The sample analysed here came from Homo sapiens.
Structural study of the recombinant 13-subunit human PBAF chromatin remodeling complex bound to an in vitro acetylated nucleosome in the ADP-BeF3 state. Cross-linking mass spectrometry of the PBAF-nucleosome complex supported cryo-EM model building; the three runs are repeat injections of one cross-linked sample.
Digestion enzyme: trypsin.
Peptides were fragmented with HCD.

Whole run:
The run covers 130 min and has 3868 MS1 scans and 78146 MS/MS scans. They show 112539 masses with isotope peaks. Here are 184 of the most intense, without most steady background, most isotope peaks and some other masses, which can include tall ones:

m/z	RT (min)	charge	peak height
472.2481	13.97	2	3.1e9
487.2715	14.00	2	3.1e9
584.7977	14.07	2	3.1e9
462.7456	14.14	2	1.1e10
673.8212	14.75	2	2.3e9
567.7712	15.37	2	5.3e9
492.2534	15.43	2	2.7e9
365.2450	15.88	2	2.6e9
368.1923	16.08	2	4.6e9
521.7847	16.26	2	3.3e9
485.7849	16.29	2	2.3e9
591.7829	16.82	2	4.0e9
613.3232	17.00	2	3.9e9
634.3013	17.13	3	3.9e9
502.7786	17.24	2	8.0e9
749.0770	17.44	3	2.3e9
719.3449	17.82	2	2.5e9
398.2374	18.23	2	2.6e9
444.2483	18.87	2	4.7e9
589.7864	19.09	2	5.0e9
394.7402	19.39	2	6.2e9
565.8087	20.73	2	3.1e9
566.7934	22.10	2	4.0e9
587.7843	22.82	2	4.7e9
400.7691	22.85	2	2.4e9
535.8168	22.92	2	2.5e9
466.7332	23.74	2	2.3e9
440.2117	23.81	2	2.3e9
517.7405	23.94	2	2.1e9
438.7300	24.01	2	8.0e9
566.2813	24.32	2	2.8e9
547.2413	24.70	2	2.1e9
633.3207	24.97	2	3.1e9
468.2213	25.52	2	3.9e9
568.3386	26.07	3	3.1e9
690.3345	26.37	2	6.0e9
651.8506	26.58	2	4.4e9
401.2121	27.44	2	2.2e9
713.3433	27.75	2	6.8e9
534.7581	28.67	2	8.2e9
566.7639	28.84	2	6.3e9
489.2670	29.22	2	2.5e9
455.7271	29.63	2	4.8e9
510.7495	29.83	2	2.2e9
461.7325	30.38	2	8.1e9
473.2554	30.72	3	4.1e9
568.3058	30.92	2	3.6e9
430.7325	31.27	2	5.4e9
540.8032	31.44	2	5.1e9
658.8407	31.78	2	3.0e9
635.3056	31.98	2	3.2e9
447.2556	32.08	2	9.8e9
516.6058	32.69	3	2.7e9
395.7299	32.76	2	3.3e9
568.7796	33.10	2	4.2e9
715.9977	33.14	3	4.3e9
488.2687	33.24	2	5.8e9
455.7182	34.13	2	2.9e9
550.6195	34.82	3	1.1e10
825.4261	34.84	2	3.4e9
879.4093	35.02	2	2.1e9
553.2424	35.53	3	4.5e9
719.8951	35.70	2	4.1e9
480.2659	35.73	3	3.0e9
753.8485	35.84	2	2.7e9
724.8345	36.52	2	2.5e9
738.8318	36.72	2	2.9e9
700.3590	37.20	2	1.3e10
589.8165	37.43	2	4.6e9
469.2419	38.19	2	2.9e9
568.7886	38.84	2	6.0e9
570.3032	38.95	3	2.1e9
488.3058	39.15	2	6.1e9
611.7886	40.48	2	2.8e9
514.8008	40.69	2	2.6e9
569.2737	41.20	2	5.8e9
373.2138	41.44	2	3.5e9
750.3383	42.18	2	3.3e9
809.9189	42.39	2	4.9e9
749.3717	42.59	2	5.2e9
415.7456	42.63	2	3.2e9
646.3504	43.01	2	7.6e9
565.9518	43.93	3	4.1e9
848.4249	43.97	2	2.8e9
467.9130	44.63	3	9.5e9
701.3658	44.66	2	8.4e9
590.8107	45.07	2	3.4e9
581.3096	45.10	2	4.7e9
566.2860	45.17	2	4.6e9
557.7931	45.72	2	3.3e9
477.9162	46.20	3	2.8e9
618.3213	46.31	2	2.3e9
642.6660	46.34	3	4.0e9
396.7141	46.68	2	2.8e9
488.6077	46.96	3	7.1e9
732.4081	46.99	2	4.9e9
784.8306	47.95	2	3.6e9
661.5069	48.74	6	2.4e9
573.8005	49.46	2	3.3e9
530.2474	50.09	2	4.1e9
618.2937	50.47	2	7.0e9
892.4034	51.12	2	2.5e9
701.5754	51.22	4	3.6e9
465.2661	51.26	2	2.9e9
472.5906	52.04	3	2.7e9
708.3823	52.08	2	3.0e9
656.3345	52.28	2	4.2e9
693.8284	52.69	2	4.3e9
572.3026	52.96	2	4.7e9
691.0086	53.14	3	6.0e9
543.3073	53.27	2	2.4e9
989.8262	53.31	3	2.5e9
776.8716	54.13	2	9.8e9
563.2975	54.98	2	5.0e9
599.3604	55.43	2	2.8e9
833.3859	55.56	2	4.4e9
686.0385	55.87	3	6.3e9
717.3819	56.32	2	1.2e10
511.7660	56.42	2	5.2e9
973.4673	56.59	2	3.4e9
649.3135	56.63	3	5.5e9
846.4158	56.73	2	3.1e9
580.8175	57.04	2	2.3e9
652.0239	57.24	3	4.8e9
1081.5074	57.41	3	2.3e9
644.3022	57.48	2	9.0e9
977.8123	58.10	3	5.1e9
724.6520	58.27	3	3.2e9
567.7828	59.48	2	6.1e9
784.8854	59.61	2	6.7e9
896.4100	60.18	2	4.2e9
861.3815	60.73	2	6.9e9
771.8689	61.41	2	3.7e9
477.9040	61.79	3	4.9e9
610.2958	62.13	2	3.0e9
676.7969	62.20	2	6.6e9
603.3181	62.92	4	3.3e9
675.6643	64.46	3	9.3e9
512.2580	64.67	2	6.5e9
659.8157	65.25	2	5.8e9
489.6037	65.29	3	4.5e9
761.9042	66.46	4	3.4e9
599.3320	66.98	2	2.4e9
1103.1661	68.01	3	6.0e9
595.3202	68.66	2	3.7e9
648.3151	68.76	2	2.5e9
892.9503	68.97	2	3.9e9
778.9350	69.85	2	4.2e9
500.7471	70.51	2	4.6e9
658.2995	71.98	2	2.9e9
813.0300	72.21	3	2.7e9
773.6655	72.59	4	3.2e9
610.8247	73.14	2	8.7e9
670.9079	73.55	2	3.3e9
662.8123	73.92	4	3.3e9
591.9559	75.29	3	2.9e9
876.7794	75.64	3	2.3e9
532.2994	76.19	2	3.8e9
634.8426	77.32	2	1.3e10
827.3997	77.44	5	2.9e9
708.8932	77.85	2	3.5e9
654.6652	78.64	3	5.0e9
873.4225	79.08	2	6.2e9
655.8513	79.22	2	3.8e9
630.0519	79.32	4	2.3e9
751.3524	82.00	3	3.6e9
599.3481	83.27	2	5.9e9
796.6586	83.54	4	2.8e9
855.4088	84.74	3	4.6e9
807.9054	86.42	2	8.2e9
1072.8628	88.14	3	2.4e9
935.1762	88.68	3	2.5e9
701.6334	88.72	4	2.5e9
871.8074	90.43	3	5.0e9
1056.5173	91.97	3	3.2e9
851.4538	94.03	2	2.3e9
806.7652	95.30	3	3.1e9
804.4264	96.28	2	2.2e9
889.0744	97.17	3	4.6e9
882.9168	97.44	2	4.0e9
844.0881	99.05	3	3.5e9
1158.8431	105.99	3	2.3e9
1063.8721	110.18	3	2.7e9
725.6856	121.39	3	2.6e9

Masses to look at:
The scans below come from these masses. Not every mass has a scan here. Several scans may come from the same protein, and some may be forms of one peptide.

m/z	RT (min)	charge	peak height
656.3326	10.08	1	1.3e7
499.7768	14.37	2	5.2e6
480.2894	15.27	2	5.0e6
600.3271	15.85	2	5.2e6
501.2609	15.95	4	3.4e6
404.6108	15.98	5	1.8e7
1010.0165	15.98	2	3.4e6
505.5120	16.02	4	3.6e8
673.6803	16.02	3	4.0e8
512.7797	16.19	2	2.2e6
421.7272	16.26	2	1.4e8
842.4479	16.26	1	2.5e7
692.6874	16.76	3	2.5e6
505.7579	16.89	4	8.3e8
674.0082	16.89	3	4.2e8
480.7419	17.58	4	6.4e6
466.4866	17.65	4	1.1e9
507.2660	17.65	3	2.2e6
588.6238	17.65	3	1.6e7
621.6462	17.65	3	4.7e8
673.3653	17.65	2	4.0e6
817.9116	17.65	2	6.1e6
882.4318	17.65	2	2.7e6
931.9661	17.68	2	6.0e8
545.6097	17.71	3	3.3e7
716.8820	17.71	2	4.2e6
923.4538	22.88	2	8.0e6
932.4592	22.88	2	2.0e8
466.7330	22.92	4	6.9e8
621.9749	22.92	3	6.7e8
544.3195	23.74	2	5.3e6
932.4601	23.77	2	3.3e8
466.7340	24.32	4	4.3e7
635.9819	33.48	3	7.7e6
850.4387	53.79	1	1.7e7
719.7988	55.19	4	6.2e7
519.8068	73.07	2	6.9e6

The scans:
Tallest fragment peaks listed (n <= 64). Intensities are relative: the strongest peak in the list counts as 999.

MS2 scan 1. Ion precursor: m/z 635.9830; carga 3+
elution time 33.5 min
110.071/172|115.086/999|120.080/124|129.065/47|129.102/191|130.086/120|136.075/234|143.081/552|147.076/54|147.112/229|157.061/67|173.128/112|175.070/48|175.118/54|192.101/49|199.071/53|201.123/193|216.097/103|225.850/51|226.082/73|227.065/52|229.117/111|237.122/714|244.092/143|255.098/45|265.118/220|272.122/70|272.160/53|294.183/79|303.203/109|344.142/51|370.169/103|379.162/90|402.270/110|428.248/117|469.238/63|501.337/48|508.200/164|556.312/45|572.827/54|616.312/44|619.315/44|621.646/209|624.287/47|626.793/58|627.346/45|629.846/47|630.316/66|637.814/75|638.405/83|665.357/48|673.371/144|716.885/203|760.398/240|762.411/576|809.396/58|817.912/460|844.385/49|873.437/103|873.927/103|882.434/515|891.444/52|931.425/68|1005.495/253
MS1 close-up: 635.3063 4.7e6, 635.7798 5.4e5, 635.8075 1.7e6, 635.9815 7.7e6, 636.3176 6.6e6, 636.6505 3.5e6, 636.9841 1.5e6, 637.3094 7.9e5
Identified fragments: 147.112 [y1 +K] | 303.203 [y3 +GV] | 402.270 [y4 +V] | 501.337 [y5 +V] | 638.405 [y6 +H] | 572.827 [y11(2+)] | 629.846 [y12(2+) +N] | 673.371 [y13(2+) +S] | 716.885 [y14(2+) +S] | 760.398 [y15(2+) +S] | 817.912 [y16(2+) +D] | 882.434 [y17(2+) +E] | 143.081 [b1 +[+43.0058]-V] | 272.122 [b2 +E] | 129.102 [y1-H2O] | 130.086 [y1-NH3] | 809.396 [y16-NH3(2+)] | 873.437 [y17-H2O(2+)] | 873.927 [y17-NH3(2+)] | 115.086 [a1] | 630.316 [p-NH3(3+)] | 147.076 [internal-SS-CO] | 157.061 [internal-SS-H2O] | 175.070 [internal-SS] | 110.071 [H immonium]
Peptide matches:
- [+43.0058]-VEDSSSNGQAHIHVVGVK (more likely than not)
Protein: AT-rich interactive domain-containing protein 2 (ARID2, Q68CP9), if the peptide is right

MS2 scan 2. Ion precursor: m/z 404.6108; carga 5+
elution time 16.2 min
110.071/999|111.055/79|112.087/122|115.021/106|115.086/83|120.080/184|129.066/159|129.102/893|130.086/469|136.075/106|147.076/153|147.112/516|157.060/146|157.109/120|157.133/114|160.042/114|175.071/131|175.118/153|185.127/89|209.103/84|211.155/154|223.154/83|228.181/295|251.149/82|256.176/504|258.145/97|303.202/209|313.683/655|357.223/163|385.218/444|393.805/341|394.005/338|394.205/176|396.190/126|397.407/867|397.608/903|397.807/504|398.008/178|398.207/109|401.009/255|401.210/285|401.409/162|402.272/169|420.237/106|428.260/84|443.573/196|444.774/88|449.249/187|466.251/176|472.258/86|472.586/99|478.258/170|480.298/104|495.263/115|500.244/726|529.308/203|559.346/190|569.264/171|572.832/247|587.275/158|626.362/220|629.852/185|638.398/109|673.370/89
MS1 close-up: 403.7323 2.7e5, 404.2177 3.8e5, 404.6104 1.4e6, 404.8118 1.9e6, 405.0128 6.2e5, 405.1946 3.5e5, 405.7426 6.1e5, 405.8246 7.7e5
Identified fragments: 147.112 [y1 +K] | 303.202 [y3 +GV] | 402.272 [y4 +V] | 638.398 [y6 +HV] | 444.774 [y8(2+) +HI] | 572.832 [y11(2+) +GQA] | 629.852 [y12(2+) +N] | 420.237 [y12(3+)] | 673.370 [y13(2+) +S] | 449.249 [y13(3+)] | 478.258 [y14(3+) +S] | 256.176 [b2 +RV] | 385.218 [b3 +E] | 500.244 [b4 +D] | 587.275 [b5 +S] | 129.102 [y1-H2O] | 130.086 [y1-NH3] | 120.080 [b2-NH3(2+)] | 569.264 [b5-H2O] | 228.181 [a2] | 357.223 [a3] | 401.009 [p-H2O(5+)] | 401.210 [p-NH3(5+)] | 147.076 [internal-SS-CO] | 157.060 [internal-SS-H2O] | 175.071 [internal-SS] | 209.103 [internal-AH] | 223.154 [internal-HI-CO] | 251.149 [internal-HI] | 110.071 [H immonium] | 112.087 [R-NH3 immonium] | 401.409 [p-NH3(5+) isotope]
Peptide matches:
- RVEDSSSNGQAHIHVVGVK (almost certain)
Protein: AT-rich interactive domain-containing protein 2 (ARID2, Q68CP9)

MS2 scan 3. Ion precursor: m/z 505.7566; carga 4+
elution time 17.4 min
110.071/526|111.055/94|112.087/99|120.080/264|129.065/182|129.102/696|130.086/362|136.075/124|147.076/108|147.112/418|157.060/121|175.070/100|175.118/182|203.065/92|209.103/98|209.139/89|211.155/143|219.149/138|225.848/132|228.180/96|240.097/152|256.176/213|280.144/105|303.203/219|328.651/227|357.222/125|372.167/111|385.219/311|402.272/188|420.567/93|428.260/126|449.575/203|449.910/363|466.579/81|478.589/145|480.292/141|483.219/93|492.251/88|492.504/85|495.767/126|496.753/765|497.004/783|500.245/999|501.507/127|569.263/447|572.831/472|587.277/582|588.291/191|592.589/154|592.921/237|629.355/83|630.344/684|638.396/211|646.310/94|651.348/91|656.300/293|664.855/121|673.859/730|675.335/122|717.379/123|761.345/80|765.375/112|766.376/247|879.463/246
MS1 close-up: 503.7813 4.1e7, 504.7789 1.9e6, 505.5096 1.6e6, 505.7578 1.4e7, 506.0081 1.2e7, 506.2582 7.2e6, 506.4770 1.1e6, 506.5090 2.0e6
Relative to scan 2, this peptide measures about 0.98 Da heavier. Recurring here: scan 2's b3, b4, b5, y1, y3, y4, y6 and y11(2+). Shifted by that mass, divided by the ion's charge: scan 2's y12(2+) to 630.344, y12(3+) to 420.567, y13(2+) to 673.859, y13(3+) to 449.575, y14(3+) to 478.589.
Identified fragments: 147.112 [y1 +K] | 303.203 [y3 +GV] | 402.272 [y4 +V] | 638.396 [y6 +HV] | 480.292 [y9(2+) +AHI] | 572.831 [y11(2+) +GQ] | 630.344 [y12(2+) +N[+0.9840]] | 420.567 [y12(3+)] | 673.859 [y13(2+) +S] | 449.575 [y13(3+)] | 717.379 [y14(2+) +S] | 478.589 [y14(3+)] | 256.176 [b2 +RV] | 385.219 [b3 +E] | 500.245 [b4 +D] | 587.277 [b5 +S] | 761.345 [b7 +SS] | 129.102 [y1-H2O] | 130.086 [y1-NH3] | 664.855 [y13-H2O(2+)] | 120.080 [b2-NH3(2+)] | 483.219 [b4-NH3] | 569.263 [b5-H2O] | 656.300 [b6-H2O] | 328.651 [b6-H2O(2+)] | 372.167 [b7-H2O(2+)] | 228.180 [a2] | 357.222 [a3] | 501.507 [p-NH3(4+)] | 147.076 [internal-SS-CO] | 157.060 [internal-SS-H2O] | 175.070 [internal-SS] | 203.065 [internal-DS] | 209.103 [internal-AH] | 110.071 [H immonium] | 112.087 [R-NH3 immonium]
Peptide matches:
- RVEDSSSN[+0.9840]GQAHIHVVGVK (almost certain)
Protein: AT-rich interactive domain-containing protein 2 (ARID2, Q68CP9)

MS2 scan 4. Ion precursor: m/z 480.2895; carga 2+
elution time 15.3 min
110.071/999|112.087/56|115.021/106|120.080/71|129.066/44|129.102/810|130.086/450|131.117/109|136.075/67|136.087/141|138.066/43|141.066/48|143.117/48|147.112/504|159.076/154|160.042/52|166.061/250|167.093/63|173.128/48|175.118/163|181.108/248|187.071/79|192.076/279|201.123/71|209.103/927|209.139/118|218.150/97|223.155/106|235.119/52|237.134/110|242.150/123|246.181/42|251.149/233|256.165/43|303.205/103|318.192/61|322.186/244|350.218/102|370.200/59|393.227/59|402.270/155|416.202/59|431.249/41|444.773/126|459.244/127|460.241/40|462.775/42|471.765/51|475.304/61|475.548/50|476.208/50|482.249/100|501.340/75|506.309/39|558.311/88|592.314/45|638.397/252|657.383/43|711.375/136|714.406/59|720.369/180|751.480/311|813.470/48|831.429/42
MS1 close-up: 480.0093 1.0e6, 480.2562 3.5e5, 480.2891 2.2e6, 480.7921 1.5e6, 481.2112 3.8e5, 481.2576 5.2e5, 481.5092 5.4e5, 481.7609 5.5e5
Relative to scan 2, the neutral mass is about 1059.45 Da lighter. Shared peaks include that scan's y1, y3, y4, y6 and y8(2+).
Identified fragments: 147.112 [y1 +K] | 246.181 [y2 +V] | 303.205 [y3 +G] | 402.270 [y4 +V] | 501.340 [y5 +V] | 638.397 [y6 +H] | 751.480 [y7 +I] | 444.773 [y8(2+) +H] | 209.103 [b2 +AH] | 322.186 [b3 +I] | 459.244 [b4 +H] | 558.311 [b5 +V] | 657.383 [b6 +V] | 714.406 [b7 +G] | 813.470 [b8 +V] | 129.102 [y1-H2O] | 130.086 [y1-NH3] | 181.108 [a2] | 431.249 [a4] | 209.139 [internal-HV-CO] | 223.155 [internal-HI-CO] | 237.134 [internal-HV] | 251.149 [internal-HI] | 256.165 [internal-VVG] | 350.218 [internal-IHV] | 393.227 [internal-HVVG] | 110.071 [H immonium]
Peptide matches:
- AHIHVVGVK (almost certain)
Protein: AT-rich interactive domain-containing protein 2 (ARID2, Q68CP9)

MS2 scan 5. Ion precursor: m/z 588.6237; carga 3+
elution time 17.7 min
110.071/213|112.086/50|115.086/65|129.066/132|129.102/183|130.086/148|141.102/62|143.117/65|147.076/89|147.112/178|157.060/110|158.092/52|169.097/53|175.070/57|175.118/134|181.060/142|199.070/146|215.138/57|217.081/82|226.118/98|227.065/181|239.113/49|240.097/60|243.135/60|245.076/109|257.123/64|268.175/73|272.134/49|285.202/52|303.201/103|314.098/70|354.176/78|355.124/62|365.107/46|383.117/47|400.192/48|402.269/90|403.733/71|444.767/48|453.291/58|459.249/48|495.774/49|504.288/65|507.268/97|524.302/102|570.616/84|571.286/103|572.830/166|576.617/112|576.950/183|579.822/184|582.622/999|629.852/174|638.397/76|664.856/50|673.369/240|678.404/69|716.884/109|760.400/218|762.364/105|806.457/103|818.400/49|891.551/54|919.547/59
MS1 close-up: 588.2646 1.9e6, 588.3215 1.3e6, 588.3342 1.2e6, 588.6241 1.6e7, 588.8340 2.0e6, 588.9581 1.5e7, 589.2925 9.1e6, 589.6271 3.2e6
Against scan 2, the neutral mass is about 255.17 Da lighter. The peaks in common include scan 2's y1, y3, y4, y6, y11(2+), y12(2+) and y13(2+). Moved by the same mass: scan 2's b4 to 245.076 (b2 here).
Identified fragments: 147.112 [y1 +K] | 303.201 [y3 +GV] | 402.269 [y4 +V] | 638.397 [y6 +HV] | 572.830 [y11(2+)] | 629.852 [y12(2+) +N] | 673.369 [y13(2+) +S] | 716.884 [y14(2+) +S] | 760.400 [y15(2+) +S] | 507.268 [y15(3+)] | 245.076 [b2 +ED] | 129.102 [y1-H2O] | 130.086 [y1-NH3] | 664.856 [y13-NH3(2+)] | 227.065 [b2-H2O] | 314.098 [b3-H2O] | 217.081 [a2] | 582.622 [p-H2O(3+)] | 147.076 [internal-SS-CO] | 157.060 [internal-SS-H2O] | 175.070 [internal-SS] | 257.123 [internal-GQA] | 110.071 [H immonium]
Peptide matches:
- EDSSSNGQAHIHVVGVK (almost certain)
Protein: AT-rich interactive domain-containing protein 2 (ARID2, Q68CP9)

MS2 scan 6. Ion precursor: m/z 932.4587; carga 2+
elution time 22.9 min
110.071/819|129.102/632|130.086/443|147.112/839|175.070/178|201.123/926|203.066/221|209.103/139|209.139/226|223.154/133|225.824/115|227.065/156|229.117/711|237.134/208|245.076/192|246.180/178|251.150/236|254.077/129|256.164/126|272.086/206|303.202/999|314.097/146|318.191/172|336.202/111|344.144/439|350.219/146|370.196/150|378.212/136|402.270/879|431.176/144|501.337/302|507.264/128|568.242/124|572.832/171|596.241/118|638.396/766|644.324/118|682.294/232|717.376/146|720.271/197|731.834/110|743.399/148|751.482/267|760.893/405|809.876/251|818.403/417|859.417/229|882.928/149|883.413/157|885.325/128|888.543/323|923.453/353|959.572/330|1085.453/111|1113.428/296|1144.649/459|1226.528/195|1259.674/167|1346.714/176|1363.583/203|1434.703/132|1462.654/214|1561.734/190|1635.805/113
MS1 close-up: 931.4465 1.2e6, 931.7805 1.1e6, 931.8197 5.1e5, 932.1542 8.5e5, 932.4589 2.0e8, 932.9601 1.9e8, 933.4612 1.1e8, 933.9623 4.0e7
Compared with scan 3, the neutral mass is about 156.09 Da lighter. Recurring here: that scan's y1, y3, y4, y6, y11(2+) and y14(2+). Moved by the same mass: scan 3's b3 to 229.117 (b2 here), b4 to 344.144 (b3 here), b5 to 431.176 (b4 here).
Identified fragments: 147.112 [y1 +K] | 246.180 [y2 +V] | 303.202 [y3 +G] | 402.270 [y4 +V] | 501.337 [y5 +V] | 638.396 [y6 +H] | 751.482 [y7 +I] | 888.543 [y8 +H] | 959.572 [y9 +A] | 1144.649 [y11 +GQ] | 572.832 [y11(2+)] | 1259.674 [y12 +N[+0.9840]] | 1346.714 [y13 +S] | 717.376 [y14(2+) +S] | 760.893 [y15(2+) +S] | 1635.805 [y16 +D] | 818.403 [y16(2+)] | 882.928 [y17(2+) +E] | 229.117 [b2 +VE] | 344.144 [b3 +D] | 431.176 [b4 +S] | 720.271 [b7 +SSN[+0.9840]] | 1113.428 [b11] | 1226.528 [b12 +I] | 1363.583 [b13 +H] | 682.294 [b13(2+)] | 1462.654 [b14 +V] | 731.834 [b14(2+)] | 1561.734 [b15 +V] | 809.876 [b16(2+) +G] | 859.417 [b17(2+) +V] | 129.102 [y1-H2O] | 130.086 [y1-NH3] | 201.123 [a2] | 1085.453 [a11] | 923.453 [p-H2O(2+)] | 175.070 [internal-SS] | 203.066 [internal-DS] | 209.103 [internal-AH] | 209.139 [internal-HV-CO] | 223.154 [internal-HI-CO] | 227.065 [internal-ED-H2O] | 237.134 [internal-HV] | 245.076 [internal-ED] | 251.150 [internal-HI] | 256.164 [internal-VVG] | 336.202 [internal-HVV] | 350.219 [internal-IHV] | 110.071 [H immonium]
Peptide matches:
- VEDSSSN[+0.9840]GQAHIHVVGVK (almost certain)
Protein: AT-rich interactive domain-containing protein 2 (ARID2, Q68CP9)

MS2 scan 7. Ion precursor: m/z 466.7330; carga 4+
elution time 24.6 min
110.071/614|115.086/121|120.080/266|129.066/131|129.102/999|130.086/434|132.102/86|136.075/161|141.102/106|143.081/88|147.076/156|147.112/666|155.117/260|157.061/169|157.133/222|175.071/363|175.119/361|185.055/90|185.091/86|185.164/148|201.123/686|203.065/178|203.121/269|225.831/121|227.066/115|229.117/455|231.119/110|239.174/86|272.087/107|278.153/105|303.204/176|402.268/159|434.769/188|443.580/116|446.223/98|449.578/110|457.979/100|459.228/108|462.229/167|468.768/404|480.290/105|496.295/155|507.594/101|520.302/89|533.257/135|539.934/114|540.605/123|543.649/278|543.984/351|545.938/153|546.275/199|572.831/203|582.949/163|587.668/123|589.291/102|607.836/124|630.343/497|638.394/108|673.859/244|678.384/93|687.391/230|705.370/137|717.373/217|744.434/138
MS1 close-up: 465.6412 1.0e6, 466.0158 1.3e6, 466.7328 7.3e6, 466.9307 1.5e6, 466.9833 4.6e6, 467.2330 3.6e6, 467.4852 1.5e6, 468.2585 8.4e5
The same neutral mass as scan 6, in a different charge state, but 2 min later. The peaks in common include scan 6's b2, y1, y3, y4, y6, y11(2+) and y14(2+).
Identified fragments: 147.112 [y1 +K] | 303.204 [y3 +GV] | 402.268 [y4 +V] | 638.394 [y6 +HV] | 480.290 [y9(2+) +AHI] | 572.831 [y11(2+) +GQ] | 630.343 [y12(2+) +N[+0.9840]] | 673.859 [y13(2+) +S] | 449.578 [y13(3+)] | 717.373 [y14(2+) +S] | 507.594 [y15(3+) +S] | 545.938 [y16(3+) +D] | 229.117 [b2 +VE] | 129.102 [y1-H2O] | 130.086 [y1-NH3] | 201.123 [a2] | 462.229 [p-H2O(4+)] | 110.071 [H immonium] | 546.275 [y16(3+) isotope]
Peptide matches:
- VEDSSSN[+0.9840]GQAHIHVVGVK (almost certain)
Protein: AT-rich interactive domain-containing protein 2 (ARID2, Q68CP9)

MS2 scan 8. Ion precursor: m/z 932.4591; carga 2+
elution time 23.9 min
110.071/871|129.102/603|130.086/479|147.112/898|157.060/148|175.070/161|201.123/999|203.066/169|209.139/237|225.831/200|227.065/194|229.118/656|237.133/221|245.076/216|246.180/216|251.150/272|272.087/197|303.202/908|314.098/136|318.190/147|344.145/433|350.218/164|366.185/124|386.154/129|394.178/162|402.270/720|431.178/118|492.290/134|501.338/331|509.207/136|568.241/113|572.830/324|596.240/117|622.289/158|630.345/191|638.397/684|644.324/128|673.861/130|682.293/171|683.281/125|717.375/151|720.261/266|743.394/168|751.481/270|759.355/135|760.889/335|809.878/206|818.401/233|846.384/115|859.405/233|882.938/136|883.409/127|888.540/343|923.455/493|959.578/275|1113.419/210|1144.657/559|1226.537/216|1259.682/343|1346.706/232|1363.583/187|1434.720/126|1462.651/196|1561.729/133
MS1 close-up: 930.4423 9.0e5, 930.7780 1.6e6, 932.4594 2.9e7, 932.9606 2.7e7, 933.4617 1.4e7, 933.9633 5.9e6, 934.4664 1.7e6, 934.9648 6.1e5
The same neutral mass as scan 7, at another charge. Recurring here: scan 7's y1, y3, y4, y6, y11(2+), y12(2+), y13(2+) and y14(2+).
Identified fragments: 147.112 [y1 +K] | 246.180 [y2 +V] | 303.202 [y3 +G] | 402.270 [y4 +V] | 501.338 [y5 +V] | 638.397 [y6 +H] | 751.481 [y7 +I] | 888.540 [y8 +H] | 959.578 [y9 +A] | 1144.657 [y11 +GQ] | 572.830 [y11(2+)] | 1259.682 [y12 +N[+0.9840]] | 630.345 [y12(2+)] | 1346.706 [y13 +S] | 673.861 [y13(2+)] | 717.375 [y14(2+) +S] | 760.889 [y15(2+) +S] | 818.401 [y16(2+) +D] | 229.118 [b2 +VE] | 344.145 [b3 +D] | 431.178 [b4 +S] | 720.261 [b7 +SSN[+0.9840]] | 1226.537 [b12] | 1363.583 [b13 +H] | 682.293 [b13(2+)] | 1462.651 [b14 +V] | 1561.729 [b15 +V] | 809.878 [b16(2+) +G] | 859.405 [b17(2+) +V] | 129.102 [y1-H2O] | 130.086 [y1-NH3] | 201.123 [a2] | 923.455 [p-H2O(2+)] | 157.060 [internal-SS-H2O] | 175.070 [internal-SS] | 203.066 [internal-DS] | 209.139 [internal-HV-CO] | 227.065 [internal-ED-H2O] | 237.133 [internal-HV] | 245.076 [internal-ED] | 251.150 [internal-HI] | 350.218 [internal-IHV] | 110.071 [H immonium]
Peptide matches:
- VEDSSSN[+0.9840]GQAHIHVVGVK (almost certain)
Protein: AT-rich interactive domain-containing protein 2 (ARID2, Q68CP9)

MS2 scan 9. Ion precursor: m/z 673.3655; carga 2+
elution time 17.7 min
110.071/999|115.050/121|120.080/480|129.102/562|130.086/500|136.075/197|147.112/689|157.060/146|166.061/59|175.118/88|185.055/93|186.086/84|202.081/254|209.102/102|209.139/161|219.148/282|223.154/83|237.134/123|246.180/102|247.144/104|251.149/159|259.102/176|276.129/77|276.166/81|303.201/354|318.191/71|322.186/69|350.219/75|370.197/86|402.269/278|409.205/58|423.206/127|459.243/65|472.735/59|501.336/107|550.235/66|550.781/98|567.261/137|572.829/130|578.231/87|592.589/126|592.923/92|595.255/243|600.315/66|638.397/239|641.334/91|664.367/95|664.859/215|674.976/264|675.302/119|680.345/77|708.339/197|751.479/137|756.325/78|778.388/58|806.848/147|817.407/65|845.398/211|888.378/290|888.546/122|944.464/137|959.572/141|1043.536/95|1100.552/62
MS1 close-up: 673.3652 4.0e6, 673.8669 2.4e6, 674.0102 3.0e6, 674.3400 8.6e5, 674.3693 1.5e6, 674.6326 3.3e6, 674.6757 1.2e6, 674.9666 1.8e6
Relative to scan 4, this peptide measures about 386.15 Da heavier. The peaks in common include that scan's y1, y2, y3, y4, y5, y6 and y7. Moved by the same mass: that scan's b2 to 595.255 (b6 here), b3 to 708.339 (b7 here), b4 to 845.398 (b8 here), b5 to 944.464 (b9 here), b6 to 1043.536 (b10 here).
Identified fragments: 147.112 [y1 +K] | 246.180 [y2 +V] | 303.201 [y3 +G] | 402.269 [y4 +V] | 501.336 [y5 +V] | 638.397 [y6 +H] | 751.479 [y7 +I] | 959.572 [y9 +AH] | 572.829 [y11(2+) +GQ] | 202.081 [b2 +SN] | 259.102 [b3 +G] | 595.255 [b6 +QAH] | 708.339 [b7 +I] | 845.398 [b8 +H] | 423.206 [b8(2+)] | 944.464 [b9 +V] | 472.735 [b9(2+)] | 1043.536 [b10 +V] | 1100.552 [b11 +G] | 550.781 [b11(2+)] | 600.315 [b12(2+) +V] | 129.102 [y1-H2O] | 130.086 [y1-NH3] | 185.055 [b2-NH3] | 578.231 [b6-NH3] | 567.261 [a6] | 680.345 [a7] | 817.407 [a8] | 664.367 [p-H2O(2+)] | 664.859 [p-NH3(2+)] | 186.086 [internal-GQ] | 209.102 [internal-AH] | 209.139 [internal-HV-CO] | 223.154 [internal-HI-CO] | 237.134 [internal-HV] | 251.149 [internal-HI] | 322.186 [internal-AHI] | 350.219 [internal-IHV] | 459.243 [internal-AHIH] | 110.071 [H immonium]
Peptide matches:
- SNGQAHIHVVGVK (almost certain)
Protein: AT-rich interactive domain-containing protein 2 (ARID2, Q68CP9)

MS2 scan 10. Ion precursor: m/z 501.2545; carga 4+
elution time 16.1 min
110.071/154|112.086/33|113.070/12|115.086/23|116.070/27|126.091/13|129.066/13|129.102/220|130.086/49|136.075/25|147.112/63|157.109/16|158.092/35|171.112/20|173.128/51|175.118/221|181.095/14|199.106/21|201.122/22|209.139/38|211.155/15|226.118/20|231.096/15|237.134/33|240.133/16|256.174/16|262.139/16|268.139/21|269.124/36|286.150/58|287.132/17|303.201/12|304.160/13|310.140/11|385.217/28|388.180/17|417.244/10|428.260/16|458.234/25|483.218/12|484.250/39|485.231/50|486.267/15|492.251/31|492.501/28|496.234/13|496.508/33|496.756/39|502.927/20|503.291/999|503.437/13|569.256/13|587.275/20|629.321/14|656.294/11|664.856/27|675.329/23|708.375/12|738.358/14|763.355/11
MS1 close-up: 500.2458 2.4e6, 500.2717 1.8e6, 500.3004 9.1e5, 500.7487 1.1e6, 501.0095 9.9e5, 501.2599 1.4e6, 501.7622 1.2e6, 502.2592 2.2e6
Identified fragments: no ion series assigned
Peptide matches: unassigned

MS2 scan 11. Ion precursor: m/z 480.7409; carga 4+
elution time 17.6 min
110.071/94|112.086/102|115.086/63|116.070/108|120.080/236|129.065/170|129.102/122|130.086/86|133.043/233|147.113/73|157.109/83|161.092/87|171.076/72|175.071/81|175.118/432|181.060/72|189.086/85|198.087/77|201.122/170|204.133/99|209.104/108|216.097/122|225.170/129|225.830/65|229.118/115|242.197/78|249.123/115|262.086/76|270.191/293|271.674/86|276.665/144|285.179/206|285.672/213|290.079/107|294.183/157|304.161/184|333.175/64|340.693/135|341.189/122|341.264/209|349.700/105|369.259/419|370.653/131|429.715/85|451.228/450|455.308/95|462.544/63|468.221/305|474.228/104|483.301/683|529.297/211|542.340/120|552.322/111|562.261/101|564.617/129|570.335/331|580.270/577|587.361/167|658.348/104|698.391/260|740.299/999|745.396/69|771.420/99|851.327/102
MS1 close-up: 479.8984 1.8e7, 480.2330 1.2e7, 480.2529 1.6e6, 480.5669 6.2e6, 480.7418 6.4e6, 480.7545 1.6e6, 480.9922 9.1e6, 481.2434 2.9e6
Identified fragments: no ion series assigned
Peptide matches: none found

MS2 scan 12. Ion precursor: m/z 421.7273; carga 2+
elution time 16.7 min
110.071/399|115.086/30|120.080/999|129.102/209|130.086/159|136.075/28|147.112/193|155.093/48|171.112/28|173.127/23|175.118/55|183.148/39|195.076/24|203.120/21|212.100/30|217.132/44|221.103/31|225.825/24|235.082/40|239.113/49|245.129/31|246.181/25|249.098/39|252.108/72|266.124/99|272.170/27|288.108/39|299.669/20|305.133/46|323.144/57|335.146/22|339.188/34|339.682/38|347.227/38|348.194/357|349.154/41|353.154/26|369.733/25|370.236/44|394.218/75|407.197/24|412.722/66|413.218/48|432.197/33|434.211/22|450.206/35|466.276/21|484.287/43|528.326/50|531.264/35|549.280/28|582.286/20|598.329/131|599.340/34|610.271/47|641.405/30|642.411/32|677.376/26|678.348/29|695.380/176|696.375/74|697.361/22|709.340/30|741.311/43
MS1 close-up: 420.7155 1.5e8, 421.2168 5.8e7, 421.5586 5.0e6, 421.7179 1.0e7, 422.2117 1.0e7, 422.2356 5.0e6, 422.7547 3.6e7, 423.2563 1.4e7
Identified fragments: 147.112 [y1 +K] | 246.181 [y2 +V] | 347.227 [y3 +T] | 484.287 [y4 +H] | 598.329 [y5 +N] | 299.669 [y5(2+)] | 695.380 [y6 +P] | 348.194 [y6(2+)] | 245.129 [b2 +FP] | 129.102 [y1-H2O] | 130.086 [y1-NH3] | 466.276 [y4-H2O] | 677.376 [y6-H2O] | 339.188 [y6-H2O(2+)] | 339.682 [y6-NH3(2+)] | 217.132 [a2] | 412.722 [p-H2O(2+)] | 413.218 [p-NH3(2+)] | 212.100 [internal-PN] | 221.103 [internal-HT-H2O] | 239.113 [internal-HT] | 252.108 [internal-NH] | 335.146 [internal-NHT-H2O] | 353.154 [internal-NHT] | 450.206 [internal-PNHT] | 549.280 [internal-PNHTV] | 110.071 [H immonium] | 120.080 [F immonium]
Peptide matches:
- FPNHTVK (almost certain)
Protein: AT-rich interactive domain-containing protein 2 (ARID2, Q68CP9)

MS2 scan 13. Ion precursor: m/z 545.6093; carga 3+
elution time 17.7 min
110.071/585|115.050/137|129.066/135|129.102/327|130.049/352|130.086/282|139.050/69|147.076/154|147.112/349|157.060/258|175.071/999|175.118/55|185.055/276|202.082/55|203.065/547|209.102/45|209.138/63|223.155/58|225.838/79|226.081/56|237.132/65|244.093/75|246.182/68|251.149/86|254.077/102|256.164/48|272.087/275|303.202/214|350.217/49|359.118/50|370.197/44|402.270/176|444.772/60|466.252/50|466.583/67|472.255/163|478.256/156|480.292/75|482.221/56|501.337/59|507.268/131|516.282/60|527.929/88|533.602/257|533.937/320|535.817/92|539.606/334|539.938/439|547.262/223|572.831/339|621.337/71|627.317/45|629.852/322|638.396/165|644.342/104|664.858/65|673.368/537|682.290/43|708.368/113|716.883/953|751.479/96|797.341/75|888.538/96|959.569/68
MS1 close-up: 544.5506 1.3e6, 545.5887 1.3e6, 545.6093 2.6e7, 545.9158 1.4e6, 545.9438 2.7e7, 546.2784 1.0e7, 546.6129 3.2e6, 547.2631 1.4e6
Against scan 5, this peptide measures about 129.04 Da lighter. The peaks in common include that scan's y3, y4, y6, y11(2+), y12(2+), y13(2+), y14(2+) and y15(3+).
Identified fragments: 147.112 [y1 +K] | 246.182 [y2 +V] | 303.202 [y3 +G] | 402.270 [y4 +V] | 501.337 [y5 +V] | 638.396 [y6 +H] | 751.479 [y7 +I] | 888.538 [y8 +H] | 444.772 [y8(2+)] | 959.569 [y9 +A] | 480.292 [y9(2+)] | 572.831 [y11(2+) +GQ] | 629.852 [y12(2+) +N] | 673.368 [y13(2+) +S] | 716.883 [y14(2+) +S] | 478.256 [y14(3+)] | 507.268 [y15(3+) +S] | 203.065 [b2 +DS] | 129.102 [y1-H2O] | 130.086 [y1-NH3] | 621.337 [y12-NH3(2+)] | 664.858 [y13-NH3(2+)] | 708.368 [y14-NH3(2+)] | 185.055 [b2-H2O] | 272.087 [b3-H2O] | 359.118 [b4-H2O] | 175.071 [a2] | 539.606 [p-H2O(3+)] | 539.938 [p-NH3(3+)] | 202.082 [internal-SN] | 209.102 [internal-AH] | 209.138 [internal-HV-CO] | 223.155 [internal-HI-CO] | 237.132 [internal-HV] | 251.149 [internal-HI] | 256.164 [internal-VVG] | 350.217 [internal-IHV] | 110.071 [H immonium]
Peptide matches:
- DSSSNGQAHIHVVGVK (almost certain)
Protein: AT-rich interactive domain-containing protein 2 (ARID2, Q68CP9)

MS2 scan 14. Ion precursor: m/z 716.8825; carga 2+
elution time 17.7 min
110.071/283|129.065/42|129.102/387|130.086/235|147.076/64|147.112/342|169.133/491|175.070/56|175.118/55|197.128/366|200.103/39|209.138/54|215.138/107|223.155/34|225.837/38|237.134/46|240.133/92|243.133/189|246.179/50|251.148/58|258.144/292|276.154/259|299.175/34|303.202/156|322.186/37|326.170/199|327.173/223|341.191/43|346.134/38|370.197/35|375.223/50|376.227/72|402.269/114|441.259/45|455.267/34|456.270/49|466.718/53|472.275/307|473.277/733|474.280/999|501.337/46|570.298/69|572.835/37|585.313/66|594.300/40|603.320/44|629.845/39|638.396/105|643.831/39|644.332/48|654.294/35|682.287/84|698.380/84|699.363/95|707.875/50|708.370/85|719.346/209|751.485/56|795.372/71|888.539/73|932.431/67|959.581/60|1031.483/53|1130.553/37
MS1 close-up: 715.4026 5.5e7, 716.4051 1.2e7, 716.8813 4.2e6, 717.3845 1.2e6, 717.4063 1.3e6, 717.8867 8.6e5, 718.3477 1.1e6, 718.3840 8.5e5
Relative to scan 9, the neutral mass is about 87.03 Da heavier. Recurring here: that scan's y2, y3, y4, y5, y6, y7, y9 and y11(2+). Moved by the same mass, divided by the ion's charge: scan 9's b3 to 346.134 (b4 here), b6 to 682.287 (b7 here), b7 to 795.372 (b8 here), b8 to 932.431 (b9 here), b8(2+) to 466.718 (b9(2+) here).
Identified fragments: 147.112 [y1 +K] | 246.179 [y2 +V] | 303.202 [y3 +G] | 402.269 [y4 +V] | 501.337 [y5 +V] | 638.396 [y6 +H] | 751.485 [y7 +I] | 888.539 [y8 +H] | 959.581 [y9 +A] | 572.835 [y11(2+) +GQ] | 629.845 [y12(2+) +N] | 175.070 [b2 +SS] | 346.134 [b4 +NG] | 682.287 [b7 +QAH] | 795.372 [b8 +I] | 932.431 [b9 +H] | 466.718 [b9(2+)] | 594.300 [b12(2+) +VVG] | 643.831 [b13(2+) +V] | 129.102 [y1-H2O] | 130.086 [y1-NH3] | 147.076 [a2] | 654.294 [a7] | 707.875 [p-H2O(2+)] | 708.370 [p-NH3(2+)] | 322.186 [internal-AHI] | 110.071 [H immonium] | 644.332 [b13(2+) isotope]
Peptide matches:
- SSNGQAHIHVVGVK (almost certain)
Protein: AT-rich interactive domain-containing protein 2 (ARID2, Q68CP9)

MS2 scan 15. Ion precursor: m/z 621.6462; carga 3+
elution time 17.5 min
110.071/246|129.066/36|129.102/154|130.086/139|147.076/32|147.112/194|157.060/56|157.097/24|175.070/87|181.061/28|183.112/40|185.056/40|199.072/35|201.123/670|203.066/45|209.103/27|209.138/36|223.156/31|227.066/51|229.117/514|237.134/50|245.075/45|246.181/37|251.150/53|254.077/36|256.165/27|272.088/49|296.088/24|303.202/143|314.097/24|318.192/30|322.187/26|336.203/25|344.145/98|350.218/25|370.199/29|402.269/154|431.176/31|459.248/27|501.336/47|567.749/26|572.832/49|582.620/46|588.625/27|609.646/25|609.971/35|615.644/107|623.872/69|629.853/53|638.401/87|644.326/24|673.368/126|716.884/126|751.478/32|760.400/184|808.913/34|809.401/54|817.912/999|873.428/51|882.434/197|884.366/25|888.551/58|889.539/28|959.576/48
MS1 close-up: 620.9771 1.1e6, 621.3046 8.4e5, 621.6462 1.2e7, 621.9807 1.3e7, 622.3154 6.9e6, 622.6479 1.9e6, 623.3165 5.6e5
Against scan 6, the neutral mass is about 0.99 Da lighter. The peaks in common include that scan's y2, y3, y4, y5, y6, y7, y9 and y11(2+). Shifted by that mass, divided by the ion's charge: scan 6's y14(2+) to 716.884, y15(2+) to 760.400, y16(2+) to 817.912, y17(2+) to 882.434.
Identified fragments: 147.112 [y1 +K] | 246.181 [y2 +V] | 303.202 [y3 +G] | 402.269 [y4 +V] | 501.336 [y5 +V] | 638.401 [y6 +H] | 751.478 [y7 +I] | 959.576 [y9 +AH] | 572.832 [y11(2+) +GQ] | 629.853 [y12(2+) +N] | 673.368 [y13(2+) +S] | 716.884 [y14(2+) +S] | 760.400 [y15(2+) +S] | 817.912 [y16(2+) +D] | 882.434 [y17(2+) +E] | 588.625 [y17(3+)] | 229.117 [b2 +VE] | 344.145 [b3 +D] | 431.176 [b4 +S] | 129.102 [y1-H2O] | 130.086 [y1-NH3] | 808.913 [y16-H2O(2+)] | 873.428 [y17-H2O(2+)] | 201.123 [a2] | 615.644 [p-H2O(3+)] | 147.076 [internal-SS-CO] | 157.060 [internal-SS-H2O] | 157.097 [internal-VG] | 175.070 [internal-SS] | 185.056 [internal-DS-H2O] | 203.066 [internal-DS] | 209.103 [internal-AH] | 209.138 [internal-HV-CO] | 223.156 [internal-HI-CO] | 227.066 [internal-ED-H2O] | 237.134 [internal-HV] | 245.075 [internal-ED] | 251.150 [internal-HI] | 256.165 [internal-VVG] | 322.187 [internal-AHI] | 336.203 [internal-HVV] | 350.218 [internal-IHV] | 459.248 [internal-AHIH] | 110.071 [H immonium]
Peptide matches:
- VEDSSSNGQAHIHVVGVK (almost certain)
Protein: AT-rich interactive domain-containing protein 2 (ARID2, Q68CP9)

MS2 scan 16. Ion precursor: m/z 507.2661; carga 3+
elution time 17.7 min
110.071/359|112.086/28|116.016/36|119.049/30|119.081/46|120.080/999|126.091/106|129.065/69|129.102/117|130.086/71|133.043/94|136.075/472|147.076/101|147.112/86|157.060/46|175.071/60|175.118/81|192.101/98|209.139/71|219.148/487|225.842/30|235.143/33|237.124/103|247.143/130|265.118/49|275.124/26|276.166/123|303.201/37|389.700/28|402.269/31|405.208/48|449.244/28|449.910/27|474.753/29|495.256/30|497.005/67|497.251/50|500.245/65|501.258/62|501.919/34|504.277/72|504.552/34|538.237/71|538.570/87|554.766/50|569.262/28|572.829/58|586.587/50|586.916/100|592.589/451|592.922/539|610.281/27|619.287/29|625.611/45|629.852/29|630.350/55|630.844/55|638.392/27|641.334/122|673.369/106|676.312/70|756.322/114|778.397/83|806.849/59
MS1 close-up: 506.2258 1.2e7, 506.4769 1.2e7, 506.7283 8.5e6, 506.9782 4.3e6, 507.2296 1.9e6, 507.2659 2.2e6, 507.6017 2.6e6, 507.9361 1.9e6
Against scan 14, the neutral mass is about 87.03 Da heavier. Shared peaks include that scan's b2, y1, y3, y4, y6, y11(2+) and y12(2+).
Identified fragments: 147.112 [y1 +K] | 303.201 [y3 +GV] | 402.269 [y4 +V] | 638.392 [y6 +HV] | 572.829 [y11(2+)] | 629.852 [y12(2+) +N] | 673.369 [y13(2+) +S] | 449.244 [y13(3+)] | 175.071 [b2 +SS] | 129.102 [y1-H2O] | 130.086 [y1-NH3] | 157.060 [b2-H2O] | 147.076 [a2] | 110.071 [H immonium]
Peptide matches:
- SSSNGQAHIHVVGVK (more likely than not)
Protein: AT-rich interactive domain-containing protein 2 (ARID2, Q68CP9), if the peptide is right

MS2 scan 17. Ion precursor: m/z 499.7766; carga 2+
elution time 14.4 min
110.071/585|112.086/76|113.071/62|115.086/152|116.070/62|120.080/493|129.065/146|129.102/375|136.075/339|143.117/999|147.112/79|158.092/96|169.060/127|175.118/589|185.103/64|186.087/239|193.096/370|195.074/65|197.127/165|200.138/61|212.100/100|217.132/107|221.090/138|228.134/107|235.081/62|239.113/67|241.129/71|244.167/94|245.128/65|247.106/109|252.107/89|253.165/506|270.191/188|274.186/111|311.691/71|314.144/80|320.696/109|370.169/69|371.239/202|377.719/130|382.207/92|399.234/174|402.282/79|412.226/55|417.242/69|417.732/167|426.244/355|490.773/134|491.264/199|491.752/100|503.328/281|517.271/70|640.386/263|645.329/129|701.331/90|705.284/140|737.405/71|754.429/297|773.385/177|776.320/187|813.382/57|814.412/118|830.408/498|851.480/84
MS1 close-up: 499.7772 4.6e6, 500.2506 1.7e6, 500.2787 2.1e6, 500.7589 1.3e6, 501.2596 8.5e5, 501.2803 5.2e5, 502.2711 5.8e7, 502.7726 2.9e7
Against scan 12, the neutral mass is about 156.10 Da heavier. Shared peaks include scan 12's b2. Shifted by that mass, divided by the ion's charge: that scan's y2 to 402.282 (y3 here), y3 to 503.328 (y4 here), y4 to 640.386 (y5 here), y5 to 754.429 (y6 here), y5(2+) to 377.719 (y6(2+) here).
Identified fragments: 175.118 [y1 +R] | 402.282 [y3 +VK] | 503.328 [y4 +T] | 640.386 [y5 +H] | 320.696 [y5(2+)] | 754.429 [y6 +N] | 377.719 [y6(2+)] | 851.480 [y7 +P] | 426.244 [y7(2+)] | 245.128 [b2 +FP] | 158.092 [y1-NH3] | 311.691 [y5-H2O(2+)] | 737.405 [y6-NH3] | 417.242 [y7-H2O(2+)] | 417.732 [y7-NH3(2+)] | 217.132 [a2] | 490.773 [p-H2O(2+)] | 491.264 [p-NH3(2+)] | 110.071 [H immonium] | 112.086 [R-NH3 immonium] | 120.080 [F immonium]
Peptide matches:
- FPNHTVKR (almost certain)
Protein: AT-rich interactive domain-containing protein 2 (ARID2, Q68CP9)

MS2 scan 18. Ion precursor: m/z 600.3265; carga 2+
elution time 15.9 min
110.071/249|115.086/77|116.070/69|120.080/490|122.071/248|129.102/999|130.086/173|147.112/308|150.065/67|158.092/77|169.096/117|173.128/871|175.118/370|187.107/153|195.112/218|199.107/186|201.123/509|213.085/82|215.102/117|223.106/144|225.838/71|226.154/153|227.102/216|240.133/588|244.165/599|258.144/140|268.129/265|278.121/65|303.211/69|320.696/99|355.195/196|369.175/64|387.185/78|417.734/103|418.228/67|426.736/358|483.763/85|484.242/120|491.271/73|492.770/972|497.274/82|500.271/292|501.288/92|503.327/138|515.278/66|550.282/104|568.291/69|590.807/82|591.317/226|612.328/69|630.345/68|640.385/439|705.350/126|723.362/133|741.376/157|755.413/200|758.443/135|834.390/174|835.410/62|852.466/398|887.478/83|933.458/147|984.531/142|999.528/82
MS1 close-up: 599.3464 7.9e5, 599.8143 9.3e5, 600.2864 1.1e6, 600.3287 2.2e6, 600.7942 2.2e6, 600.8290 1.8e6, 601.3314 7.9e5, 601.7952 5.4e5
Relative to scan 17, this peptide measures about 201.10 Da heavier. The peaks in common include that scan's y1, y4, y5 and y5(2+).
Identified fragments: 175.118 [y1 +R] | 303.211 [y2 +K] | 503.327 [y4 +TV] | 640.385 [y5 +H] | 320.696 [y5(2+)] | 755.413 [y6 +N[+0.9840]] | 852.466 [y7 +P] | 426.736 [y7(2+)] | 999.528 [y8 +F] | 500.271 [y8(2+)] | 201.123 [b2 +TV] | 158.092 [y1-NH3] | 417.734 [y7-H2O(2+)] | 173.128 [a2] | 591.317 [p-H2O(2+)] | 110.071 [H immonium] | 120.080 [F immonium]
Peptide matches:
- TVFPN[+0.9840]HTVKR (almost certain)
Protein: AT-rich interactive domain-containing protein 2 (ARID2, Q68CP9)

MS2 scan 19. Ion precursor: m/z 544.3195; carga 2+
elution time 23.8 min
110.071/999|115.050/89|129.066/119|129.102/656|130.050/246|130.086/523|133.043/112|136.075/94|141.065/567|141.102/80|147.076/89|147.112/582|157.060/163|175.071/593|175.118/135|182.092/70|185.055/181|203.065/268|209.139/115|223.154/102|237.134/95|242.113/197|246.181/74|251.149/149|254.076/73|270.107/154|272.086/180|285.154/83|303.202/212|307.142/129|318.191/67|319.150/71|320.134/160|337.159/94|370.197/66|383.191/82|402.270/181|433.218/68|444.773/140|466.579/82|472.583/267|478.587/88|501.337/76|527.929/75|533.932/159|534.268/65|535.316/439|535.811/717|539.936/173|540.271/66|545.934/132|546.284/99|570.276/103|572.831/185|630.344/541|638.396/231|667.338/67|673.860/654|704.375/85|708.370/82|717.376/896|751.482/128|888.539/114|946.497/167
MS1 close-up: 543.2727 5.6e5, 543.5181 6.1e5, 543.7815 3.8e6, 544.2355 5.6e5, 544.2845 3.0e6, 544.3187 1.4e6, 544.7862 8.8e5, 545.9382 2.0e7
Against scan 4, this peptide measures about 128.06 Da heavier. The peaks in common include that scan's y1, y2, y3, y4, y5, y6, y7 and y8(2+). Moved by the same mass: that scan's b2 to 337.159 (b3 here).
Identified fragments: 147.112 [y1 +K] | 246.181 [y2 +V] | 303.202 [y3 +G] | 402.270 [y4 +V] | 501.337 [y5 +V] | 638.396 [y6 +H] | 751.482 [y7 +I] | 888.539 [y8 +H] | 444.773 [y8(2+)] | 337.159 [b3 +QAH] | 129.102 [y1-H2O] | 130.086 [y1-NH3] | 182.092 [b2-H2O] | 319.150 [b3-H2O] | 320.134 [b3-NH3] | 433.218 [b4-NH3] | 570.276 [b5-NH3] | 285.154 [b5-H2O(2+)] | 535.316 [p-H2O(2+)] | 535.811 [p-NH3(2+)] | 110.071 [H immonium]
Peptide matches:
- QAHIHVVGVK (almost certain)
Protein: AT-rich interactive domain-containing protein 2 (ARID2, Q68CP9)

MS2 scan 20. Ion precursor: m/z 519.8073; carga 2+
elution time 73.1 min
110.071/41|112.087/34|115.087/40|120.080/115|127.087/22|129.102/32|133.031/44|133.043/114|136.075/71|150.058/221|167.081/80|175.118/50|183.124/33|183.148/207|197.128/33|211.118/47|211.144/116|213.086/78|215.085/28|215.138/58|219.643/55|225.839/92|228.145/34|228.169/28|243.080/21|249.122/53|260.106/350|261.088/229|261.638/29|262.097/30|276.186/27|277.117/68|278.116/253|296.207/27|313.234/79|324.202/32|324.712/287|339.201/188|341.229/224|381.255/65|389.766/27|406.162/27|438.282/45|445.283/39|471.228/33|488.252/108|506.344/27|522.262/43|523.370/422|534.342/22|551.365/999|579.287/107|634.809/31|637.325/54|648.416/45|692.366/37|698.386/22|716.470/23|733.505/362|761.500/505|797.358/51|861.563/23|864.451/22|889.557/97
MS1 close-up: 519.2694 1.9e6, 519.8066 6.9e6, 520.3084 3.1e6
Identified fragments: 150.058 [y1 +M] | 278.116 [y2 +Q] | 488.252 [y4 +PI] | 698.386 [y6 +PL] | 228.145 [b2 +RA] | 341.229 [b3 +I] | 438.282 [b4 +P] | 219.643 [b4(2+)] | 551.365 [b5 +L] | 276.186 [b5(2+)] | 648.416 [b6 +P] | 324.712 [b6(2+)] | 761.500 [b7 +I] | 381.255 [b7(2+)] | 889.557 [b8 +Q] | 445.283 [b8(2+)] | 260.106 [y2-H2O] | 261.088 [y2-NH3] | 471.228 [y4-NH3] | 211.118 [b2-NH3] | 324.202 [b3-NH3] | 534.342 [b5-NH3] | 313.234 [a3] | 523.370 [a5] | 733.505 [a7] | 861.563 [a8] | 183.148 [internal-IP-CO] | 211.144 [internal-IP] | 339.201 [internal-PIQ] | 112.087 [R-NH3 immonium]
Peptide matches:
- RAIPLPIQM (almost certain)
Protein: AT-rich interactive domain-containing protein 2 (ARID2, Q68CP9)

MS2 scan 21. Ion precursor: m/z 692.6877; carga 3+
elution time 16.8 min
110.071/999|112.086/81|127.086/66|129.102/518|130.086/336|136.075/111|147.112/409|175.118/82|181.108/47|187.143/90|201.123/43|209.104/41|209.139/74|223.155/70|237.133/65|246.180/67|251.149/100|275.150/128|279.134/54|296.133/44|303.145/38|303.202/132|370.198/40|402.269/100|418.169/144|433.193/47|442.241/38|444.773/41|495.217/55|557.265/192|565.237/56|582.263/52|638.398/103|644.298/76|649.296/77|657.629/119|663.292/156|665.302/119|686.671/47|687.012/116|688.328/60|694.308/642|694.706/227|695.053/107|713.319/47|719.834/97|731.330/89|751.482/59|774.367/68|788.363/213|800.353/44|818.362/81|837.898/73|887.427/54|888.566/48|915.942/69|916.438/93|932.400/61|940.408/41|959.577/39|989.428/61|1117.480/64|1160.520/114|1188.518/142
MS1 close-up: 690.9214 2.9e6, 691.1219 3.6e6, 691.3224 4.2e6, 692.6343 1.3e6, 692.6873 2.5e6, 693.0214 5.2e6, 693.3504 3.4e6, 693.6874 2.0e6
Identified fragments: 147.112 [y1 +K] | 246.180 [y2 +V] | 303.202 [y3 +G] | 402.269 [y4 +V] | 638.398 [y6 +HV] | 751.482 [y7 +I] | 444.773 [y8(2+) +H] | 959.577 [y9 +A] | 442.241 [b3 +[+57.0215]-RVE] | 557.265 [b4 +D] | 279.134 [b4(2+)] | 644.298 [b5 +S] | 731.330 [b6 +S] | 818.362 [b7 +S] | 932.400 [b8 +N] | 989.428 [b9 +G] | 495.217 [b9(2+)] | 1117.480 [b10 +Q] | 1188.518 [b11 +A] | 663.292 [b12(2+) +H] | 719.834 [b13(2+) +I] | 788.363 [b14(2+) +H] | 837.898 [b15(2+) +V] | 887.427 [b16(2+) +V] | 915.942 [b17(2+) +G] | 129.102 [y1-H2O] | 130.086 [y1-NH3] | 713.319 [b6-H2O] | 800.353 [b7-H2O] | 1160.520 [a11] | 687.012 [p-NH3(3+)] | 181.108 [internal-AH-CO] | 209.104 [internal-AH] | 209.139 [internal-HV-CO] | 223.155 [internal-HI-CO] | 237.133 [internal-HV] | 251.149 [internal-HI] | 110.071 [H immonium] | 112.086 [R-NH3 immonium] | 916.438 [b17(2+) isotope]
Peptide matches:
- [+57.0215]-RVEDSSSNGQAHIHVVGVK (about even)
- RVE[+57.0215]DSSSNGQAHIHVVGVK (less likely)
- RVED[+57.0215]SSSNGQAHIHVVGVK (less likely)
Too few site-determining ions to place the modification firmly.
Protein: AT-rich interactive domain-containing protein 2 (ARID2, Q68CP9), if the peptide is right

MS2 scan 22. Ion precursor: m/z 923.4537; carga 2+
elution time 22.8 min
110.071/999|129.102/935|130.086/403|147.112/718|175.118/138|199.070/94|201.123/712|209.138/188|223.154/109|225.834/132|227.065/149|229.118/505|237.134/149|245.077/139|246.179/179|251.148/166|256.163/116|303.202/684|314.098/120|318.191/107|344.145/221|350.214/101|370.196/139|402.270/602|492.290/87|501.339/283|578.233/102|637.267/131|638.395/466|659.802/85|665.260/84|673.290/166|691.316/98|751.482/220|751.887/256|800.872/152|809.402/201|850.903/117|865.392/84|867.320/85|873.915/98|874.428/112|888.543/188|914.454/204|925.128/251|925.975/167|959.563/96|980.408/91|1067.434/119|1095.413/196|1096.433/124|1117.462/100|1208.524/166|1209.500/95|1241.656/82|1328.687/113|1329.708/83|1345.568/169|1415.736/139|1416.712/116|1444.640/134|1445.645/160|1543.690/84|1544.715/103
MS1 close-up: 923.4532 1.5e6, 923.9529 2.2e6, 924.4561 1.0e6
Against scan 15, this peptide measures about 17.02 Da lighter. Recurring here: that scan's y1, y2, y3, y4, y5, y6, y7 and y9. Shifted by that mass, divided by the ion's charge: scan 15's y15(2+) to 751.887, y16(2+) to 809.402, y17(2+) to 873.915.
Identified fragments: 147.112 [y1 +K] | 246.179 [y2 +V] | 303.202 [y3 +G] | 402.270 [y4 +V] | 501.339 [y5 +V] | 638.395 [y6 +H] | 751.482 [y7 +I] | 888.543 [y8 +H] | 959.563 [y9 +A] | 1241.656 [y12 +N[-17.0265]GQ] | 1328.687 [y13 +S] | 1415.736 [y14 +S] | 751.887 [y15(2+) +S] | 809.402 [y16(2+) +D] | 873.915 [y17(2+) +E] | 229.118 [b2 +VE] | 344.145 [b3 +D] | 1095.413 [b11] | 1208.524 [b12 +I] | 1345.568 [b13 +H] | 673.290 [b13(2+)] | 1444.640 [b14 +V] | 1543.690 [b15 +V] | 800.872 [b16(2+) +G] | 129.102 [y1-H2O] | 130.086 [y1-NH3] | 201.123 [a2] | 1067.434 [a11] | 914.454 [p-H2O(2+)] | 209.138 [internal-HV-CO] | 223.154 [internal-HI-CO] | 227.065 [internal-ED-H2O] | 237.134 [internal-HV] | 245.077 [internal-ED] | 251.148 [internal-HI] | 256.163 [internal-VVG] | 350.214 [internal-IHV] | 110.071 [H immonium] | 1445.645 [b14 isotope]
Peptide matches:
- VEDSSSN[-17.0265]GQAHIHVVGVK (about even)
- VEDSSSNGQ[-17.0265]AHIHVVGVK (less likely)
Too few site-determining ions to place the modification firmly.
Protein: AT-rich interactive domain-containing protein 2 (ARID2, Q68CP9), if the peptide is right

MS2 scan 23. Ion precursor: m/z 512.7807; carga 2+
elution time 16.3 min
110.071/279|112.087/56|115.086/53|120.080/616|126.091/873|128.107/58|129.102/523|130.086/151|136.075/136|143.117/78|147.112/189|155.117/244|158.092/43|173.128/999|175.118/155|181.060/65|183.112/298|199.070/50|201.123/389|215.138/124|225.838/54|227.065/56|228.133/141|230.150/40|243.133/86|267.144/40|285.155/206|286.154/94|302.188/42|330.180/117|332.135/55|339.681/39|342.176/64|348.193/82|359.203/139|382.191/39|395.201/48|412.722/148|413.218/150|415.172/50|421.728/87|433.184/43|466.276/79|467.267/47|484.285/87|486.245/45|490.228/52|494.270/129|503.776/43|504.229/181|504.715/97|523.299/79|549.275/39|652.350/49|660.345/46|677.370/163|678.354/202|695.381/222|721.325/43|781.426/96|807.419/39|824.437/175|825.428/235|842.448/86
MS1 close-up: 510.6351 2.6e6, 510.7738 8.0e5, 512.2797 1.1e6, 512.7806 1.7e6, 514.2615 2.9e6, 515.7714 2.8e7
Identified fragments: 147.112 [y1 +K] | 484.285 [y4 +HTV] | 695.381 [y6 +PN] | 348.193 [y6(2+)] | 842.448 [y7 +F] | 421.728 [y7(2+)] | 183.112 [b2 +T[-18.0106]V] | 330.180 [b3 +F] | 129.102 [y1-H2O] | 130.086 [y1-NH3] | 466.276 [y4-H2O] | 677.370 [y6-H2O] | 678.354 [y6-NH3] | 339.681 [y6-NH3(2+)] | 824.437 [y7-H2O] | 825.428 [y7-NH3] | 412.722 [y7-H2O(2+)] | 413.218 [y7-NH3(2+)] | 155.117 [a2] | 302.188 [a3] | 503.776 [p-H2O(2+)] | 173.128 [internal-TV-CO] | 201.123 [internal-TV] | 549.275 [internal-PNHTV] | 110.071 [H immonium] | 120.080 [F immonium]
Peptide matches:
- T[-18.0106]VFPNHTVK (about even)
- TVFPNHT[-18.0106]VK (less likely)
Too few site-determining ions to place the modification firmly.
Protein: AT-rich interactive domain-containing protein 2 (ARID2, Q68CP9), if the peptide is right

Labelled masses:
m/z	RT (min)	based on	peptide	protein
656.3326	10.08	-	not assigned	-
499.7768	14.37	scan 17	FPNHTVKR	ARID2
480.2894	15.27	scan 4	AHIHVVGVK	ARID2
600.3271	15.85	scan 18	TVFPN[+0.9840]HTVKR	ARID2
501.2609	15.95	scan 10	not assigned	-
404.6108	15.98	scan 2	RVEDSSSNGQAHIHVVGVK	ARID2
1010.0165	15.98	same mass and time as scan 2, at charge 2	RVEDSSSNGQAHIHVVGVK	ARID2
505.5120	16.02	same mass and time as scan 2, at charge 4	RVEDSSSNGQAHIHVVGVK	ARID2
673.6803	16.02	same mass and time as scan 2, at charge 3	RVEDSSSNGQAHIHVVGVK	ARID2
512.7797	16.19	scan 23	T[-18.0106]VFPNHTVK (only a guess)	ARID2, if the peptide is right
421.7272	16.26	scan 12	FPNHTVK	ARID2
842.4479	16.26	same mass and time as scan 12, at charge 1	FPNHTVK	ARID2
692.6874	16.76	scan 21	[+57.0215]-RVEDSSSNGQAHIHVVGVK (only a guess)	ARID2, if the peptide is right
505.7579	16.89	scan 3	RVEDSSSN[+0.9840]GQAHIHVVGVK	ARID2
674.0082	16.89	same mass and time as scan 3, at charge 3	RVEDSSSN[+0.9840]GQAHIHVVGVK	ARID2
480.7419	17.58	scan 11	not assigned	-
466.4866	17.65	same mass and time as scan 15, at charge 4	VEDSSSNGQAHIHVVGVK	ARID2
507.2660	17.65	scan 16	SSSNGQAHIHVVGVK (uncertain)	ARID2, if the peptide is right
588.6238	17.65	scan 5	EDSSSNGQAHIHVVGVK	ARID2
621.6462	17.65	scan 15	VEDSSSNGQAHIHVVGVK	ARID2
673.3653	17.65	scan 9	SNGQAHIHVVGVK	ARID2
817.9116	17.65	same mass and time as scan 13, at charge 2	DSSSNGQAHIHVVGVK	ARID2
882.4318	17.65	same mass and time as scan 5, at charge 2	EDSSSNGQAHIHVVGVK	ARID2
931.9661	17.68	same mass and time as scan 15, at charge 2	VEDSSSNGQAHIHVVGVK	ARID2
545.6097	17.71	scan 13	DSSSNGQAHIHVVGVK	ARID2
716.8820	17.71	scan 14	SSNGQAHIHVVGVK	ARID2
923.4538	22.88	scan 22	VEDSSSN[-17.0265]GQAHIHVVGVK (uncertain)	ARID2, if the peptide is right
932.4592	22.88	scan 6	VEDSSSN[+0.9840]GQAHIHVVGVK	ARID2
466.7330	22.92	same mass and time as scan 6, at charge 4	VEDSSSN[+0.9840]GQAHIHVVGVK	ARID2
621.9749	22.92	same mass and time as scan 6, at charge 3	VEDSSSN[+0.9840]GQAHIHVVGVK	ARID2
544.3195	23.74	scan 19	QAHIHVVGVK	ARID2
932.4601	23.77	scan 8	VEDSSSN[+0.9840]GQAHIHVVGVK	ARID2
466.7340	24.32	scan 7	VEDSSSN[+0.9840]GQAHIHVVGVK	ARID2
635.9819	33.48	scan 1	[+43.0058]-VEDSSSNGQAHIHVVGVK (uncertain)	ARID2, if the peptide is right
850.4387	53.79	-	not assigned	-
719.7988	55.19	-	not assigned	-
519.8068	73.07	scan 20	RAIPLPIQM	ARID2

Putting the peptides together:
- Scans 2, 3, 4, 5, 6, 7, 8, 9, 12, 13, 14, 15, 17, 18, 19 and 20: 12 peptides of AT-rich interactive domain-containing protein 2 (ARID2, Q68CP9). These scans cover residues 573-600 and 602-610 of its 1835 residues. Scans 1, 16, 21, 22 and 23 may belong here too.